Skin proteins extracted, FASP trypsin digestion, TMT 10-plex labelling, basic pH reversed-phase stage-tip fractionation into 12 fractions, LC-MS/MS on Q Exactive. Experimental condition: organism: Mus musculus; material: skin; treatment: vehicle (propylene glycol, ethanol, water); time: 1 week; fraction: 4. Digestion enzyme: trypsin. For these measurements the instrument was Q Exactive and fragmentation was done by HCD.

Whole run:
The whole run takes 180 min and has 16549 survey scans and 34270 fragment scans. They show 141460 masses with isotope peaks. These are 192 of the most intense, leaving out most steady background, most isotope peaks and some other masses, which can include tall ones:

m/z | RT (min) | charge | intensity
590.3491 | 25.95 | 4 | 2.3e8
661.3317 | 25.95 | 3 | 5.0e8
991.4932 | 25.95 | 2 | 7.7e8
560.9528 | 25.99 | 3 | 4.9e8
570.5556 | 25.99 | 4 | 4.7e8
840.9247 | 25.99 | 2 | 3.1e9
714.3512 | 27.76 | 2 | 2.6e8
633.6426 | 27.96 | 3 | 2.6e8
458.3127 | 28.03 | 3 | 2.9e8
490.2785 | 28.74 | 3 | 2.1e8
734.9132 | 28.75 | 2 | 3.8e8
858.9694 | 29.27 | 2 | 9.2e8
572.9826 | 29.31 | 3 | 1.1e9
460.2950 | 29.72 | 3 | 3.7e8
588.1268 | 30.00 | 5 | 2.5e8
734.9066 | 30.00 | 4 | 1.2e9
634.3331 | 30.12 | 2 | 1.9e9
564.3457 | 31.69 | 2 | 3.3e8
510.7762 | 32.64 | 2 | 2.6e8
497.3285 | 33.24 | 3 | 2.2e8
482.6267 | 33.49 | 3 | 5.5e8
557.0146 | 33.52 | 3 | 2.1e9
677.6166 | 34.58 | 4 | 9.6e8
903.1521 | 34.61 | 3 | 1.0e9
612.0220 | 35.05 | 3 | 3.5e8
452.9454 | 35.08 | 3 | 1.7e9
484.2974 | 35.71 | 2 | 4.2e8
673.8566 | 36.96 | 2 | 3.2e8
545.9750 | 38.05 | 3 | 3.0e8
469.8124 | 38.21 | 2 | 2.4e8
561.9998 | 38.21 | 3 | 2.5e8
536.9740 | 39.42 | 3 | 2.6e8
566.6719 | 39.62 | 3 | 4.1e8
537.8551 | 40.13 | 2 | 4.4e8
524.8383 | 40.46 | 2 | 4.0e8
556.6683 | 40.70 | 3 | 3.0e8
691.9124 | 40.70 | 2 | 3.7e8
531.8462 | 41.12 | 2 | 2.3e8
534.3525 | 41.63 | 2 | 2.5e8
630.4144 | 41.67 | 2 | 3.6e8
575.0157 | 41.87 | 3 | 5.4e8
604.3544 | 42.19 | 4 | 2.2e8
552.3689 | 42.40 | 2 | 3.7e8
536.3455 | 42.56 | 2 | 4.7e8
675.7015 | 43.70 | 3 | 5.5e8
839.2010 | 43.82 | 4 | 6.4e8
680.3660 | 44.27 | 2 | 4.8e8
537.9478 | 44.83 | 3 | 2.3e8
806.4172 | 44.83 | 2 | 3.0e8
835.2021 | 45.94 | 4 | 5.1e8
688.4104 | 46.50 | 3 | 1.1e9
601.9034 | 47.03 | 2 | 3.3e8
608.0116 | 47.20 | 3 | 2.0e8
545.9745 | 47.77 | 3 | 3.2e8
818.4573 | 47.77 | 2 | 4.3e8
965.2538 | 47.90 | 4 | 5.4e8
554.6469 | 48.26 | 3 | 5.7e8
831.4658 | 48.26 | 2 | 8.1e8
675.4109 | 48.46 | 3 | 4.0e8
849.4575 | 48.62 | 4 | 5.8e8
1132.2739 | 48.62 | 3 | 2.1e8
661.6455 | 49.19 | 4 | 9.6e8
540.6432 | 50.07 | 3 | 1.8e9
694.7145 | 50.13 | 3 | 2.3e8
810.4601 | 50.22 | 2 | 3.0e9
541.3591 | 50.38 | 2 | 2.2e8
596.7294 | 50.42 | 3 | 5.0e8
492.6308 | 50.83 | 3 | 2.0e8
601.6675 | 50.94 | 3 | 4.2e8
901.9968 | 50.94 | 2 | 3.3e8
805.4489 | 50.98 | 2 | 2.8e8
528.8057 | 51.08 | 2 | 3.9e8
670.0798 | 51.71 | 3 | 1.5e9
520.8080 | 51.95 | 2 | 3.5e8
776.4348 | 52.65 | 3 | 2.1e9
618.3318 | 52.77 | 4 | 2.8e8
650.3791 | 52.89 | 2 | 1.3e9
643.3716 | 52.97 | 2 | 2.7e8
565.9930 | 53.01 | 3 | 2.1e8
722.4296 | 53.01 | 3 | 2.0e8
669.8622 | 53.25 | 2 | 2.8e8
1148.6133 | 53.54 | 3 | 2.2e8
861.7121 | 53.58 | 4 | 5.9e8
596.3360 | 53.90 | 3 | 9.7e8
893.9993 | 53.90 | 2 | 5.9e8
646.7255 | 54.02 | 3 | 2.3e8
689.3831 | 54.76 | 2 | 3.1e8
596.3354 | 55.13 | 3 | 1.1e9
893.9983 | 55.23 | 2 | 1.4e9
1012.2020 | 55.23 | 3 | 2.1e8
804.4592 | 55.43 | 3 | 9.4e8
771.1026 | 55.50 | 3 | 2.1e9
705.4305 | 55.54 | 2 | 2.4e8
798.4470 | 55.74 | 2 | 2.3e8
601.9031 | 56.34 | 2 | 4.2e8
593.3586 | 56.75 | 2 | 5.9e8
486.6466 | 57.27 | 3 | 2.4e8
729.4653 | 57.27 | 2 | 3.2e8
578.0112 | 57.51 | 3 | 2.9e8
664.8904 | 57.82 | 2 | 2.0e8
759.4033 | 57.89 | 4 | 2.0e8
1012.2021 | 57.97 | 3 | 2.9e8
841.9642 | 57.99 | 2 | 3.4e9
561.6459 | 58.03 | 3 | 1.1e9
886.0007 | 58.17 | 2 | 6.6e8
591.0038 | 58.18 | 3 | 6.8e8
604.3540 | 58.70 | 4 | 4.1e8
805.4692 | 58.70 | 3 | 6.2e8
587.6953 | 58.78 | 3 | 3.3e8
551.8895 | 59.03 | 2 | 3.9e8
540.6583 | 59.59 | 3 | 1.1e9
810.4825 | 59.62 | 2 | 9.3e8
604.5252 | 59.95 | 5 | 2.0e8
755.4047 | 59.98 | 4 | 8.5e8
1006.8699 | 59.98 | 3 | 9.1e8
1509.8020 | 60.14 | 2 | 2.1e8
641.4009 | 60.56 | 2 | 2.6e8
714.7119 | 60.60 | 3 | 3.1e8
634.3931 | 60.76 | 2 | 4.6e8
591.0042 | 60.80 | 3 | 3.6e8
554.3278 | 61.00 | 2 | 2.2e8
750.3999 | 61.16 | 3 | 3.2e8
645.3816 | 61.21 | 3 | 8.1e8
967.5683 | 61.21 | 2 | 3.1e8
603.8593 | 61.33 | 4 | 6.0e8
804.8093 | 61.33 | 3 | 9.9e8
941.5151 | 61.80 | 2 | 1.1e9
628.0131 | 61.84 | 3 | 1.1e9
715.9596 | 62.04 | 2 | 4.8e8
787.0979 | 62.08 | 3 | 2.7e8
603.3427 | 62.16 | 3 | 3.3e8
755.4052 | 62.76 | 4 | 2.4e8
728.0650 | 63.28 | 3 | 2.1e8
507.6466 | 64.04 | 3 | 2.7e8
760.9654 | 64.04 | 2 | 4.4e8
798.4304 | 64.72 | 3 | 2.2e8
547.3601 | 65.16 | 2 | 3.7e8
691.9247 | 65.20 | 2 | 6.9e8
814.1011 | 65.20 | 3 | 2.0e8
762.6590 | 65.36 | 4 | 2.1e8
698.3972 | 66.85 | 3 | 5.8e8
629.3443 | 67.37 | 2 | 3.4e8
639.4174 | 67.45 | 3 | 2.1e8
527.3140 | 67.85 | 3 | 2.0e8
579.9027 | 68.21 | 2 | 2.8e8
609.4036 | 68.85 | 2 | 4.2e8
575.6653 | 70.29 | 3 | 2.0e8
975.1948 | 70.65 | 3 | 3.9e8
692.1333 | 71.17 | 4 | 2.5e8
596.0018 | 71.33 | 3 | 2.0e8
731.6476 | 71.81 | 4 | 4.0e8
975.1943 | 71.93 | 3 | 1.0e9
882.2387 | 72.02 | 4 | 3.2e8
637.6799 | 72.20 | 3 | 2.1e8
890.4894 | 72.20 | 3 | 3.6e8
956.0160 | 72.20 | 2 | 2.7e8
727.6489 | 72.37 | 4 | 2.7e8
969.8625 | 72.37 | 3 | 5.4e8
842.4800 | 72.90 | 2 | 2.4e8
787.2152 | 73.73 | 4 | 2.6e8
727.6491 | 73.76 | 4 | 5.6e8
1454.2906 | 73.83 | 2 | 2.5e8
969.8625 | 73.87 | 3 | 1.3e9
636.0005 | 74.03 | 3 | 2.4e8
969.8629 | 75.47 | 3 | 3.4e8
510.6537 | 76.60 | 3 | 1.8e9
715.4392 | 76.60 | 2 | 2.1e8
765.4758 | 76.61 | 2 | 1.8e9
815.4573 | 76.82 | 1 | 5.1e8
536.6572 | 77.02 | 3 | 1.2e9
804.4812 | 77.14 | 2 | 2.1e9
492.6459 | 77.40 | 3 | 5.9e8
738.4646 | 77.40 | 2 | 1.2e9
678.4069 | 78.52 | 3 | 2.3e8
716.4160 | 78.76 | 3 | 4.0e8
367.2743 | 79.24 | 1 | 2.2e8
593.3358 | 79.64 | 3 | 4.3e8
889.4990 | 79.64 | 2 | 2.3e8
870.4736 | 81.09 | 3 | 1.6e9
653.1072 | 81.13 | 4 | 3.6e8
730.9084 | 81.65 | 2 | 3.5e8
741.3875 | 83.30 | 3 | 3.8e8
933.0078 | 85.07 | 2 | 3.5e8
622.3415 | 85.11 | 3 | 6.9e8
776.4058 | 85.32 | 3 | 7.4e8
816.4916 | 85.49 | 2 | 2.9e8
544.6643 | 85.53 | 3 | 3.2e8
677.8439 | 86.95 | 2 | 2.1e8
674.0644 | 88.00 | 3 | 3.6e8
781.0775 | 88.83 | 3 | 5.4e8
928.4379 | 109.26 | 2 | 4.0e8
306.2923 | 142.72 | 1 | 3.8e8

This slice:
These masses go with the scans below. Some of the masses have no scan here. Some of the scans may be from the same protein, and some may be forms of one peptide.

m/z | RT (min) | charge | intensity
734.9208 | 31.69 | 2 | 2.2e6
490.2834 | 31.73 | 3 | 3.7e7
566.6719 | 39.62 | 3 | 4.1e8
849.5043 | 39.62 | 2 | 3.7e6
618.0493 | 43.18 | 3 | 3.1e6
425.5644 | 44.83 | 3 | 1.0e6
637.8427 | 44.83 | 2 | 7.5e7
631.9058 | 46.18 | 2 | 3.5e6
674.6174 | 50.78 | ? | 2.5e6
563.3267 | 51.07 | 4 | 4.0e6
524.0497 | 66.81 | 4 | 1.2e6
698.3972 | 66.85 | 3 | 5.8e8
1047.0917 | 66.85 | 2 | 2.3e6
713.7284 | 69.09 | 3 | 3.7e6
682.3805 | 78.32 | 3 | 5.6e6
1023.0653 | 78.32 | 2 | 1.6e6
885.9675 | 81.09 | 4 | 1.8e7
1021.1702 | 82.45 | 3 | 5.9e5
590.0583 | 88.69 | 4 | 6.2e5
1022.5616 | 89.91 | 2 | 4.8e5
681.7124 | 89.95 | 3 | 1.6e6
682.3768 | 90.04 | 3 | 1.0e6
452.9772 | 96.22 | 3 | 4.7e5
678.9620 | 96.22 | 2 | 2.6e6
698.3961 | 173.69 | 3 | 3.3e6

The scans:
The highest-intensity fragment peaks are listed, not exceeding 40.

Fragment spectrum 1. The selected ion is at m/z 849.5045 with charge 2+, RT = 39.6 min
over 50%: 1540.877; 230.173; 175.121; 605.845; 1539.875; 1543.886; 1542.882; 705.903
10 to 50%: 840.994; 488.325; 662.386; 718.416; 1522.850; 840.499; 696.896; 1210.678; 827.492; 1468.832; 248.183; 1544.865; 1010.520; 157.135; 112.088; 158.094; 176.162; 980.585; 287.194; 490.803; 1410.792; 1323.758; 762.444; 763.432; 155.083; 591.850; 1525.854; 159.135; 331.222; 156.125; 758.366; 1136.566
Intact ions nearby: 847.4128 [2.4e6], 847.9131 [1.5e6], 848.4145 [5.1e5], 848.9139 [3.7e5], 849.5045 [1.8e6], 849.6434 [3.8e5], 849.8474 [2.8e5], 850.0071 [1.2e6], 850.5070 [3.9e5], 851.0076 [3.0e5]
Peak identities: 175.121 y1 +R, 488.325 y4 +LSL, 718.416 y6 +TE, 1010.520 y8 +YE, 331.222 b1 +[+229.1629]-T, 980.585 b4 +K[+229.1629]YE, 1210.678 b6 +TE, 605.845 b6^2, 1323.758 b7 +L, 662.386 b7^2, 1410.792 b8 +S, 705.903 b8^2, 762.444 b9^2 +L, 158.094 y1-17, 696.896 b8-18^2, 840.499 precursor-18^2, 840.994 precursor-17^2, 112.088 R-17 immonium, 230.173 cleaved tag
Call: [+229.1629]-TK[+229.1629]YETELSLR (high, 99%)
From: Keratin, type I cuticular Ha3-I (Krt33a, Q8K0Y2, Mus musculus) (or a close relative)

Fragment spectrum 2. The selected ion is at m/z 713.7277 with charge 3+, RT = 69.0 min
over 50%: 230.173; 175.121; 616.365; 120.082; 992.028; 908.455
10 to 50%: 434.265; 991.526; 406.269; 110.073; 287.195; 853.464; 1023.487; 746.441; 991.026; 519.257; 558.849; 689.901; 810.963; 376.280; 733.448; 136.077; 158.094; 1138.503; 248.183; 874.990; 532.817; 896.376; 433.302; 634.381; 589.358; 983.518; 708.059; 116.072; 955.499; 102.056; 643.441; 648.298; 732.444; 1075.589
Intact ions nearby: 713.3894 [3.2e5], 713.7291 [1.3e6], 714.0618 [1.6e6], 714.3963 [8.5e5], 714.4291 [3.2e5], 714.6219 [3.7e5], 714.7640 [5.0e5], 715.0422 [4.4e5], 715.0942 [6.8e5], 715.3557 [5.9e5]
Peak identities: 175.121 y1 +R, 519.257 y4 +QSE, 648.298 y5 +E, 908.455 y7 +FL, 1023.487 y8 +D, 1138.503 y9 +D, 853.464 y12^2 +PIK[+229.1629], 287.195 b1 +[+229.1629]-G, 434.265 b2 +F, 558.849 b6^2, 616.365 b7^2 +D, 689.901 b8^2 +F, 746.441 b9^2 +L, 810.963 b10^2 +E, 874.990 b11^2 +Q, 158.094 y1-17, 406.269 a2, 708.059 precursor-17^3, 102.056 E immonium, 120.082 F immonium, 230.173 cleaved tag
Call: [+229.1629]-GFPIK[+229.1629]DDFLEQSER (high, 99%)
From: Alpha-2-antiplasmin (Serpinf2, Q61247, Mus musculus)

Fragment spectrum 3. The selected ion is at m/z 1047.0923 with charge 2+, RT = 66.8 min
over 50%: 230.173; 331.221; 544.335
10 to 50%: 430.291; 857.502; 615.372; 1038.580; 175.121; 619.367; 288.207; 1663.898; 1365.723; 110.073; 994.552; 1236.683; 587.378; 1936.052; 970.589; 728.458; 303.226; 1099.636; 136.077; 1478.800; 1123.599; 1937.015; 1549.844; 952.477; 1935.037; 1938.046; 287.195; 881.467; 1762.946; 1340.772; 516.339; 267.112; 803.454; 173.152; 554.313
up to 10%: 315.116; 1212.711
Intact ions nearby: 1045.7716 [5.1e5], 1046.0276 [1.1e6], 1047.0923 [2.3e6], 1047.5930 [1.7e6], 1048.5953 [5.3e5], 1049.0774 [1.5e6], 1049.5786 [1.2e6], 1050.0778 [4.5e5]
Peak identities: 175.121 y1 +R, 288.207 y2 +L, 554.313 y4 +HE, 881.467 y7 +QAQ, 994.552 y8 +L, 1123.599 y9 +E, 1236.683 y10 +I, 1365.723 y11 +E, 1478.800 y12 +L, 1549.844 y13 +A, 1663.898 y14 +N, 1762.946 y15 +V, 331.221 b1 +[+229.1629]-T, 430.291 b2 +V, 544.335 b3 +N, 615.372 b4 +A, 728.458 b5 +L, 857.502 b6 +E, 970.589 b7 +I, 1099.636 b8 +E, 1212.711 b9 +L, 1340.772 b10 +Q, 303.226 a1, 516.339 a3, 587.378 a4, 1038.580 precursor-17^2, 267.112 int HE, 110.073 H immonium, 230.173 cleaved tag
Call: [+229.1629]-TVNALEIELQAQHELR (high, 99%)
From: Keratin, type I cuticular Ha3-I (Krt33a, Q8K0Y2, Mus musculus) (or a close relative)

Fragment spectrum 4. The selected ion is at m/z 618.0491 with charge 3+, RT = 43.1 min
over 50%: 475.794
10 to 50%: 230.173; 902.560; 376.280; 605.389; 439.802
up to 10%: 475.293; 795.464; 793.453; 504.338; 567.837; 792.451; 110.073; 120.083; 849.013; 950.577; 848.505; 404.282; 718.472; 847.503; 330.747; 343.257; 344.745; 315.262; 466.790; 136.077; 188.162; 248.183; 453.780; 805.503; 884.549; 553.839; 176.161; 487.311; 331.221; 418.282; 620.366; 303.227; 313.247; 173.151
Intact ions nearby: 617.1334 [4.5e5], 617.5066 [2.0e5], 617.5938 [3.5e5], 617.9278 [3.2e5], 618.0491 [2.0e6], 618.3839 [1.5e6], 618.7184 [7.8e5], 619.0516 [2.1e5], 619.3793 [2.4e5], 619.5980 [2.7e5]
Peak identities: 376.280 y1 +K[+229.1629], 504.338 y2 +Q, 605.389 y3 +T, 718.472 y4 +L, 805.503 y5 +S, 902.560 y6 +P, 331.221 b1 +[+229.1629]-T, 344.745 b2^2 +K[+229.1629], 418.282 b3^2 +F, 950.577 b4 +D, 475.794 b4^2, 567.837 b6^2 +PS, 487.311 y2-17, 884.549 y6-18, 466.790 b4-18^2, 303.227 a1, 620.366 int K[+229.1629]FD, 120.083 F immonium, 230.173 cleaved tag
Call: [+229.1629]-TK[+229.1629]FDPSLTQK[+229.1629] (high, 99%)
From: Alpha-2-antiplasmin (Serpinf2, Q61247, Mus musculus)

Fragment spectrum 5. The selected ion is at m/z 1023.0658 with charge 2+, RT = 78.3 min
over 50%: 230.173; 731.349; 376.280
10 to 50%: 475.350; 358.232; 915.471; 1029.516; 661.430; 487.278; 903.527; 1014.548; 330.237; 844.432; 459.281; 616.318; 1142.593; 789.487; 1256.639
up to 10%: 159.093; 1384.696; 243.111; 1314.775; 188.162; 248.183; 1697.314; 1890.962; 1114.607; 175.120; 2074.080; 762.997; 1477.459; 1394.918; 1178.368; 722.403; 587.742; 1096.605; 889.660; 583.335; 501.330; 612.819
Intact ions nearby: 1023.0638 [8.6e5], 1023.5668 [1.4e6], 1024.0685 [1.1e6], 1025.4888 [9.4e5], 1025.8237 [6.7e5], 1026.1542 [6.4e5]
Peak identities: 376.280 y1 +K[+229.1629], 475.350 y2 +V, 661.430 y3 +W, 789.487 y4 +Q, 903.527 y5 +N, 1314.775 y9, 358.232 b1 +[+229.1629]-Q, 487.278 b2 +E, 616.318 b3 +E, 731.349 b4 +D, 844.432 b5 +L, 915.471 b6 +A, 1029.516 b7 +N, 1142.593 b8 +I, 1256.639 b9 +N, 1384.696 b10 +Q, 330.237 a1, 459.281 a2, 1114.607 a8, 1014.548 precursor-17^2, 243.111 int NQ, 159.093 W immonium, 230.173 cleaved tag
Call: [+229.1629]-QEEDLANINQWVK[+229.1629] (high, 99%)
From: Alpha-2-antiplasmin (Serpinf2, Q61247, Mus musculus)

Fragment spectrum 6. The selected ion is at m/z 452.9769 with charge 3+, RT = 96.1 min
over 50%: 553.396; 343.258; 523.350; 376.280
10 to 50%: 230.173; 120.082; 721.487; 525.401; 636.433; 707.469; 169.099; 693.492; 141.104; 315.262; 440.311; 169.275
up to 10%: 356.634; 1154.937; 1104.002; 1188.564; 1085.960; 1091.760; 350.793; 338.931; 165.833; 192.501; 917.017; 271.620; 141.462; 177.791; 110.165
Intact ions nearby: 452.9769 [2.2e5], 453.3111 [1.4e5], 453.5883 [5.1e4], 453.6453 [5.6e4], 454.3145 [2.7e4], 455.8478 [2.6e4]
Peak identities: 376.280 y1 +K[+229.1629], 523.350 y2 +F, 636.433 y3 +L, 707.469 y4 +A, 343.258 b1 +[+229.1629]-L, 440.311 b2 +P, 553.396 b3 +L, 721.487 b5 +PA, 315.262 a1, 525.401 a3, 693.492 a5, 141.104 int PA-28, 169.099 int PA, 120.082 F immonium, 230.173 cleaved tag
Call: [+229.1629]-LPLPALFK[+229.1629] (high, 99%)
From: Alpha-2-antiplasmin (Serpinf2, Q61247, Mus musculus)

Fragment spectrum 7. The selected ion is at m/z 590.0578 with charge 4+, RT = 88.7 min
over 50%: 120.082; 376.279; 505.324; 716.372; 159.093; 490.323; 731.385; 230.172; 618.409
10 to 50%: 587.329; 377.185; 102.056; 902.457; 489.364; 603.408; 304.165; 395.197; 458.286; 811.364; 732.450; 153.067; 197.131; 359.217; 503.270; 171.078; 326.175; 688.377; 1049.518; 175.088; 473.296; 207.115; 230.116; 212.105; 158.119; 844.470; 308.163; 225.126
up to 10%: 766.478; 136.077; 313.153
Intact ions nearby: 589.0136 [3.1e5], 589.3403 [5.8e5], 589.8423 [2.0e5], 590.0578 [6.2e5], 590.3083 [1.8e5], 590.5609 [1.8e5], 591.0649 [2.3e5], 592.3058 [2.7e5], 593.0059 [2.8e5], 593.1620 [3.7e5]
Peak identities: 376.279 y1 +K[+229.1629], 490.323 y2 +N, 603.408 y3 +L, 732.450 y4 +E, 359.217 b1 +[+229.1629]-E, 458.286 b2 +V, 587.329 b3 +E, 716.372 b4 +E, 902.457 b5 +W, 473.296 y2-17, 844.470 y5-17, 688.377 a4, 212.105 int TQ-18, 230.116 int TQ, 102.056 E immonium, 136.077 Y immonium, 159.093 W immonium, 230.172 cleaved tag
Call: [+229.1629]-EVEEWYTTQTEELNK[+229.1629] (high, 99%)
From: Keratin, type I cuticular Ha3-I (Krt33a, Q8K0Y2, Mus musculus) (or a close relative)

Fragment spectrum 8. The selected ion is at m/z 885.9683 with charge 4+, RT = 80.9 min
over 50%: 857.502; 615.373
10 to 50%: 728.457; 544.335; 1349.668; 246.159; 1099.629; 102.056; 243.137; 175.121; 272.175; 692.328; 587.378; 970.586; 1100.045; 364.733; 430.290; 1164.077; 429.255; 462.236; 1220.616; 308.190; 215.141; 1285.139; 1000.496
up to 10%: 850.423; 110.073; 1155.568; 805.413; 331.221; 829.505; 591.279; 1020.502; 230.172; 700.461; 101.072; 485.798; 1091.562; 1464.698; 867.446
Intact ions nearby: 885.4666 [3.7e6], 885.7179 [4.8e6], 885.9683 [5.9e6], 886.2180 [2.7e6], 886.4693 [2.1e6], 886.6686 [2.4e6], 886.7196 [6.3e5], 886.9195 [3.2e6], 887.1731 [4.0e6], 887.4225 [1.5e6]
Peak identities: 175.121 y1 +R, 246.159 y2 +A, 462.236 y4 +SE, 591.279 y5 +E, 692.328 y6 +T, 805.413 y7 +L, 1020.502 y9 +NT, 1349.668 y12 +SLE, 1464.698 y13 +N[+0.9840], 867.446 y15^2 +LR, 1000.496 y17^2 +HE, 1100.045 y19^2 +AQ, 1164.077 y20^2 +Q, 1220.616 y21^2 +L, 1285.139 y22^2 +E, 331.221 b1 +[+229.1629]-T, 430.290 b2 +V, 544.335 b3 +N, 615.373 b4 +A, 728.457 b5 +L, 857.502 b6 +E, 970.586 b7 +I, 1099.629 b8 +E, 1155.568 y20-17^2, 587.378 a4, 700.461 a5, 829.505 a6, 215.141 int TL, 243.137 int LE, 101.072 Q immonium, 102.056 E immonium, 110.073 H immonium, 230.172 cleaved tag
Call: [+229.1629]-TVNALEIELQAQHELRN[+0.9840]SLENTLTESEAR isolated at M+2 (fairly high, 90%)
From: Keratin, type I cuticular Ha3-I (Krt33a, Q8K0Y2, Mus musculus) (or a close relative)

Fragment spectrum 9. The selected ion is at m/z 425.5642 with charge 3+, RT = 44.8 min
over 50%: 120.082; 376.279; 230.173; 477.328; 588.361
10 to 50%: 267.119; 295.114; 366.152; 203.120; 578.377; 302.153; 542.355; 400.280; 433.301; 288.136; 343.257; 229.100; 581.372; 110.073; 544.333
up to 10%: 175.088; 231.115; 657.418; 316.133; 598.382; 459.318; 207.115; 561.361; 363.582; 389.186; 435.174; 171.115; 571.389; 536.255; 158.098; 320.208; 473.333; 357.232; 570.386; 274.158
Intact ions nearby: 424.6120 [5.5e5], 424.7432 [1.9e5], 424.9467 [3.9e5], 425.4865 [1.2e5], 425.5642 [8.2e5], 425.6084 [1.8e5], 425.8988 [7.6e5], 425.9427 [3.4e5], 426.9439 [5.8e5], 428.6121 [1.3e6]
Peak identities: 376.279 y1 +K[+229.1629], 477.328 y2 +T, 578.377 y3 +T, 295.114 b2 +M[+15.9949]F, 366.152 b3 +A, 459.318 y2-18, 657.418 y4-18, 231.115 b2-64, 302.153 b3-64, 389.186 b4-64, 435.174 b4-18, 536.255 b5-64, 267.119 a2, 120.082 F immonium, 230.173 cleaved tag
Call: M[+15.9949]FASFPTTK[+229.1629] (high, 99%)
From: Hemoglobin subunit alpha (Hba, P01942, Mus musculus) (or a close relative)

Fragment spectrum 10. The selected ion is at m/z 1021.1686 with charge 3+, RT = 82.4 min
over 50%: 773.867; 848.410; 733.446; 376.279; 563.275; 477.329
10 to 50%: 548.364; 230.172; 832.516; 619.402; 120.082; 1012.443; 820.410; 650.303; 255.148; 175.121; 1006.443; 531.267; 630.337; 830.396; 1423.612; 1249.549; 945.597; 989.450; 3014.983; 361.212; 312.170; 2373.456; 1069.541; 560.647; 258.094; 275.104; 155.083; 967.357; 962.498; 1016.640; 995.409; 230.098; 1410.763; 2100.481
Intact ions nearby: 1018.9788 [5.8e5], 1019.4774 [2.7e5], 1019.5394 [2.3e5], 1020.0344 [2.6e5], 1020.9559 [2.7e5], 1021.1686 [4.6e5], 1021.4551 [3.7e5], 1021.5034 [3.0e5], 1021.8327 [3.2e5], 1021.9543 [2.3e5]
Peak identities: 376.279 y1 +K[+229.1629], 477.329 y2 +T, 548.364 y3 +A, 619.402 y4 +A, 733.446 y5 +N, 832.516 y6 +V, 945.597 y7 +L, 1016.640 y8 +A, 361.212 b1 +[+229.1629]-M, 563.275 b3 +SD, 650.303 b4 +S, 848.410 b6 +PT, 1249.549 b10, 1423.612 b12 +SS, 830.396 b6-18, 820.410 a6, 230.098 int PC[+57.0215]-28, 258.094 int PC[+57.0215], 120.082 F immonium, 230.172 cleaved tag
Call: [+229.1629]-MSDSPTPC[+57.0215]SGSSFEDTEALVNAATK[+229.1629] isolated at M+1 (high, 99%)
From: Isoform 3 of Transforming acidic coiled-coil-containing protein 2 (Tacc2, Q9JJG0-3, Mus musculus) (or a close relative)

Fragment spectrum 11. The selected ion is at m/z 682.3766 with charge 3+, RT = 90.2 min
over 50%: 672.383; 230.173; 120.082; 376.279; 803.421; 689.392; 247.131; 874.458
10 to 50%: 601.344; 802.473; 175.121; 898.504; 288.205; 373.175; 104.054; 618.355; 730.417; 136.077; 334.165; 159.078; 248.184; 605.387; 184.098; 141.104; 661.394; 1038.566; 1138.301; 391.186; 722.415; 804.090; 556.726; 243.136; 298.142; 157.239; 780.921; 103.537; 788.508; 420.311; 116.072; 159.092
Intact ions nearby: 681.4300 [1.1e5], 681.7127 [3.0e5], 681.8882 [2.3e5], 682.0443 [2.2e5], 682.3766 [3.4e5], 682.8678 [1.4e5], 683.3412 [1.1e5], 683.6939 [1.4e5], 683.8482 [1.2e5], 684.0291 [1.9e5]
Peak identities: 175.121 y1 +R, 288.205 y2 +I, 730.417 y6, 898.504 y8 +PA, 601.344 b3 +[+229.1629]-ELE, 672.383 b4 +A, 803.421 b5 +M, 874.458 b6 +A, 1038.566 y10-18, 298.142 int PAE, 104.054 M immonium, 230.173 cleaved tag
Call: [+229.1629]-ELEAMALGTPAEAIEIR isolated at M+2 (fairly high, 90%)
From: Isoform 3 of Transforming acidic coiled-coil-containing protein 2 (Tacc2, Q9JJG0-3, Mus musculus) (or a close relative)

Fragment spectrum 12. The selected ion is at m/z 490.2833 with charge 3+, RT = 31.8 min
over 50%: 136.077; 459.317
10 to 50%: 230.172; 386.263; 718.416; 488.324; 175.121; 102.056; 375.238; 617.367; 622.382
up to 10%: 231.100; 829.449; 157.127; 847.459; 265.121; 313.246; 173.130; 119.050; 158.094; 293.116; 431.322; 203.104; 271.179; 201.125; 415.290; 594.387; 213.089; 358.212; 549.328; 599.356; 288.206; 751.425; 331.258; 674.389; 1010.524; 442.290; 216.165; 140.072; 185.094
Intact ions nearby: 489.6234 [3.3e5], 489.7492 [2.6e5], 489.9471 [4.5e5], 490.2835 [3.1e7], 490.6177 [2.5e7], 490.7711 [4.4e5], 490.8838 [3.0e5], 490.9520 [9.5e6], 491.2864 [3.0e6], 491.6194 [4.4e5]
Compared with scan 1, this peptide measures about 229.17 Da lighter. Shared peaks include that scan's y1, y4, y6 and y8. Moved by the same mass: scan 1's b4 to 751.425.
Peak identities: 175.121 y1 +R, 288.206 y2 +L, 375.238 y3 +S, 488.324 y4 +L, 617.367 y5 +E, 718.416 y6 +T, 847.459 y7 +E, 1010.524 y8 +Y, 459.317 b2 +TK[+229.1629], 622.382 b3 +Y, 751.425 b4 +E, 158.094 y1-17, 271.179 y2-17, 358.212 y3-17, 599.356 y5-18, 829.449 y7-18, 442.290 b2-17, 431.322 a2, 594.387 a3, 173.130 int LS-28, 201.125 int LS, 203.104 int ET-28, 213.089 int ET-18, 231.100 int ET, 265.121 int YE-28, 293.116 int YE, 102.056 E immonium, 136.077 Y immonium, 230.172 cleaved tag
Call: TK[+229.1629]YETELSLR (high, 99%)
From: Keratin, type I cuticular Ha3-I (Krt33a, Q8K0Y2, Mus musculus) (or a close relative)

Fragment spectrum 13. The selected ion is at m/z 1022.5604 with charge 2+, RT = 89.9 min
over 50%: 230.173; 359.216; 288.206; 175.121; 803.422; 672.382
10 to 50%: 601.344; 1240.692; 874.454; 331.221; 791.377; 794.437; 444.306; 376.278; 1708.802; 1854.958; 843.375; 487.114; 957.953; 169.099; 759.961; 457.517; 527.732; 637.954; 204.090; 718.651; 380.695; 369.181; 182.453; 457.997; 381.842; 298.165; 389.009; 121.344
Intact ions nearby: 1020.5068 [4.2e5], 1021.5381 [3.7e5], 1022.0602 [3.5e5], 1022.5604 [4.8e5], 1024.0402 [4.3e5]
Peak identities: 175.121 y1 +R, 288.206 y2 +I, 1240.692 y12, 359.216 b1 +[+229.1629]-E, 601.344 b3 +LE, 672.382 b4 +A, 803.422 b5 +M, 874.454 b6 +A, 331.221 a1, 444.306 a2, 169.099 int PA, 369.181 int PAEA, 230.173 cleaved tag
Call: [+229.1629]-ELEAMALGTPAEAIEIR isolated at M+1 (fairly high, 90%)
From: Isoform 3 of Transforming acidic coiled-coil-containing protein 2 (Tacc2, Q9JJG0-3, Mus musculus) (or a close relative)

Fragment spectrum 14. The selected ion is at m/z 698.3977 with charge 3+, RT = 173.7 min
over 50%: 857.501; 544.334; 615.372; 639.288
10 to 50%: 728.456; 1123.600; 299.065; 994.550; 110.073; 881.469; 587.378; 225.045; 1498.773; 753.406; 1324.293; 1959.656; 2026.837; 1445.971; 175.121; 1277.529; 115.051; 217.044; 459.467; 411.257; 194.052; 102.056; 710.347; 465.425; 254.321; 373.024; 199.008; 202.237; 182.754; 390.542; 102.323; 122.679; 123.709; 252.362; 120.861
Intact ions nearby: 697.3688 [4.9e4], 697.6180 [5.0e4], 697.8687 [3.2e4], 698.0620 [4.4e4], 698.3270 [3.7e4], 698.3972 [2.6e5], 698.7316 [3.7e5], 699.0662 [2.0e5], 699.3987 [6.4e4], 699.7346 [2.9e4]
The same neutral mass as scan 3, in a different charge state, but 107 min later. Shared peaks include that scan's b3, b4, b5, b6, y1, y7, y8 and y9.
Peak identities: 175.121 y1 +R, 753.406 y6, 881.469 y7 +Q, 994.550 y8 +L, 1123.600 y9 +E, 544.334 b3 +[+229.1629]-TVN, 615.372 b4 +A, 728.456 b5 +L, 857.501 b6 +E, 587.378 a4, 102.056 E immonium, 110.073 H immonium
Call: [+229.1629]-TVNALEIELQAQHELR (high, 99%)
From: Keratin, type I cuticular Ha3-I (Krt33a, Q8K0Y2, Mus musculus) (or a close relative)

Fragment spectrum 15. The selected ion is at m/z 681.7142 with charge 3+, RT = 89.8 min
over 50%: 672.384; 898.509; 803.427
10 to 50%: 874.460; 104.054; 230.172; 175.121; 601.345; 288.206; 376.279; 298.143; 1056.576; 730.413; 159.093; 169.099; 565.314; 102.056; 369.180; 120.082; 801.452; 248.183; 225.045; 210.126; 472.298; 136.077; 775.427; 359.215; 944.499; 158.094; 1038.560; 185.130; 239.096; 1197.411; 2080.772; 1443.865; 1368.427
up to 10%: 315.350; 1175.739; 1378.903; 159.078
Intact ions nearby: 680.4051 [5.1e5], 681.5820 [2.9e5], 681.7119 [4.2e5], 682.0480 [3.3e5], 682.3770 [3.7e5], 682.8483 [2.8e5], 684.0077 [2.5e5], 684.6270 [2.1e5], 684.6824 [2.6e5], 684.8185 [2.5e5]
Peak identities: 175.121 y1 +R, 288.206 y2 +I, 730.413 y6, 801.452 y7 +A, 898.509 y8 +P, 1056.576 y10 +GT, 359.215 b1 +[+229.1629]-E, 472.298 b2 +L, 601.345 b3 +E, 672.384 b4 +A, 803.427 b5 +M, 874.460 b6 +A, 158.094 y1-17, 1038.560 y10-18, 775.427 a5, 159.078 int GT, 169.099 int PA, 185.130 int AL, 298.143 int PAE, 369.180 int PAEA, 102.056 E immonium, 104.054 M immonium, 230.172 cleaved tag
Call: [+229.1629]-ELEAMALGTPAEAIEIR (high, 99%)
From: Isoform 3 of Transforming acidic coiled-coil-containing protein 2 (Tacc2, Q9JJG0-3, Mus musculus) (or a close relative)

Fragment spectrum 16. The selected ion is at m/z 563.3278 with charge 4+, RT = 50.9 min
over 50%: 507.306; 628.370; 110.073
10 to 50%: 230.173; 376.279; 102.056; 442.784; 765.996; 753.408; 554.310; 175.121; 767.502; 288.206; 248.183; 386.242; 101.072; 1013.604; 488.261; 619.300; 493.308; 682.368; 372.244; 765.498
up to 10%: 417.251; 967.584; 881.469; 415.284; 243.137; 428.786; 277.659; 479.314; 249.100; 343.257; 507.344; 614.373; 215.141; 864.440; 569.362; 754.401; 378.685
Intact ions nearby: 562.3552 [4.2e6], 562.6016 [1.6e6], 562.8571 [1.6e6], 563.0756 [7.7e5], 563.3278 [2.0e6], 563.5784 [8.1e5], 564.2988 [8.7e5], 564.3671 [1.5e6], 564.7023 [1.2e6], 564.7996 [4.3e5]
Peak identities: 175.121 y1 +R, 288.206 y2 +L, 417.251 y3 +E, 554.310 y4 +H, 277.659 y4^2, 682.368 y5 +Q, 753.408 y6 +A, 881.469 y7 +Q, 386.242 b5^2, 442.784 b6^2 +L, 1013.604 b7 +E, 507.306 b7^2, 628.370 b9^2 +IE, 864.440 y7-17, 569.362 b3-17, 215.141 int LE-28, 243.137 int LE, 101.072 Q immonium, 102.056 E immonium, 110.073 H immonium, 230.173 cleaved tag
Call: [+229.1629]-RTVNALEIELQAQHELR isolated at M+1 (high, 99%)
From: Keratin, type I cuticular Ha3-I (Krt33a, Q8K0Y2, Mus musculus) (or a close relative)

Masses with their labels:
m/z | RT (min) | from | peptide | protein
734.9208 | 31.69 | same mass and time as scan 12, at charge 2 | TK[+229.1629]YETELSLR | Krt33a (or a close relative)
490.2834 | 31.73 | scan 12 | TK[+229.1629]YETELSLR | Krt33a (or a close relative)
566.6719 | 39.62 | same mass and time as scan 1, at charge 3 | [+229.1629]-TK[+229.1629]YETELSLR | Krt33a (or a close relative)
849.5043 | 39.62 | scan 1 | [+229.1629]-TK[+229.1629]YETELSLR | Krt33a (or a close relative)
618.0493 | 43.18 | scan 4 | [+229.1629]-TK[+229.1629]FDPSLTQK[+229.1629] | Serpinf2
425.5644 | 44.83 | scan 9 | M[+15.9949]FASFPTTK[+229.1629] | Hba (or a close relative)
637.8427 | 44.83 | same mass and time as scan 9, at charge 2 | M[+15.9949]FASFPTTK[+229.1629] | Hba (or a close relative)
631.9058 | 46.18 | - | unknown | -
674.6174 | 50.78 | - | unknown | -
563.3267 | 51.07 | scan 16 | [+229.1629]-RTVNALEIELQAQHELR isolated at M+1 | Krt33a (or a close relative)
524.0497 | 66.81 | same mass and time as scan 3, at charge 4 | [+229.1629]-TVNALEIELQAQHELR | Krt33a (or a close relative)
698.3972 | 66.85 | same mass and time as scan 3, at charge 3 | [+229.1629]-TVNALEIELQAQHELR | Krt33a (or a close relative)
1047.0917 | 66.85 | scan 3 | [+229.1629]-TVNALEIELQAQHELR | Krt33a (or a close relative)
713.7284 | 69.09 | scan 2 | [+229.1629]-GFPIK[+229.1629]DDFLEQSER | Serpinf2
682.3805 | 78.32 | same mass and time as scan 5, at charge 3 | [+229.1629]-QEEDLANINQWVK[+229.1629] | Serpinf2
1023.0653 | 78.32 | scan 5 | [+229.1629]-QEEDLANINQWVK[+229.1629] | Serpinf2
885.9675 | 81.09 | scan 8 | [+229.1629]-TVNALEIELQAQHELRN[+0.9840]SLENTLTESEAR isolated at M+2 | Krt33a (or a close relative)
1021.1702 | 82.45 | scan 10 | [+229.1629]-MSDSPTPC[+57.0215]SGSSFEDTEALVNAATK[+229.1629] isolated at M+1 | Tacc2 (or a close relative)
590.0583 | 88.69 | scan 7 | [+229.1629]-EVEEWYTTQTEELNK[+229.1629] | Krt33a (or a close relative)
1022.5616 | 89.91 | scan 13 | [+229.1629]-ELEAMALGTPAEAIEIR isolated at M+1 | Tacc2 (or a close relative)
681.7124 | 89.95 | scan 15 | [+229.1629]-ELEAMALGTPAEAIEIR | Tacc2 (or a close relative)
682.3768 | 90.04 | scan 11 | [+229.1629]-ELEAMALGTPAEAIEIR isolated at M+2 | Tacc2 (or a close relative)
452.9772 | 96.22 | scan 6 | [+229.1629]-LPLPALFK[+229.1629] | Serpinf2
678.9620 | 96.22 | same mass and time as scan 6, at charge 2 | [+229.1629]-LPLPALFK[+229.1629] | Serpinf2
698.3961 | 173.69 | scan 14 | [+229.1629]-TVNALEIELQAQHELR | Krt33a (or a close relative)

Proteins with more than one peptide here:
- Scans 1, 3, 7, 8, 12, 14 and 16: 5 peptides of Keratin, type I cuticular Ha3-I (Krt33a, Q8K0Y2, Mus musculus). These scans cover residues 143-152, 242-256 and 277-306 of its 404 residues. 1 of the peptides could also come from a close relative.
- Scans 2, 4, 5 and 6: 4 peptides of Alpha-2-antiplasmin (Serpinf2, Q61247, Mus musculus). These scans cover residues 44-51, 171-184, 197-209 and 243-252 of its 491 residues.
- Scans 10, 11, 13 and 15: 2 peptides of Isoform 3 of Transforming acidic coiled-coil-containing protein 2 (Tacc2, Q9JJG0-3, Mus musculus). These scans cover residues 642-666 and 693-709 of its 947 residues. Each could also come from a close relative.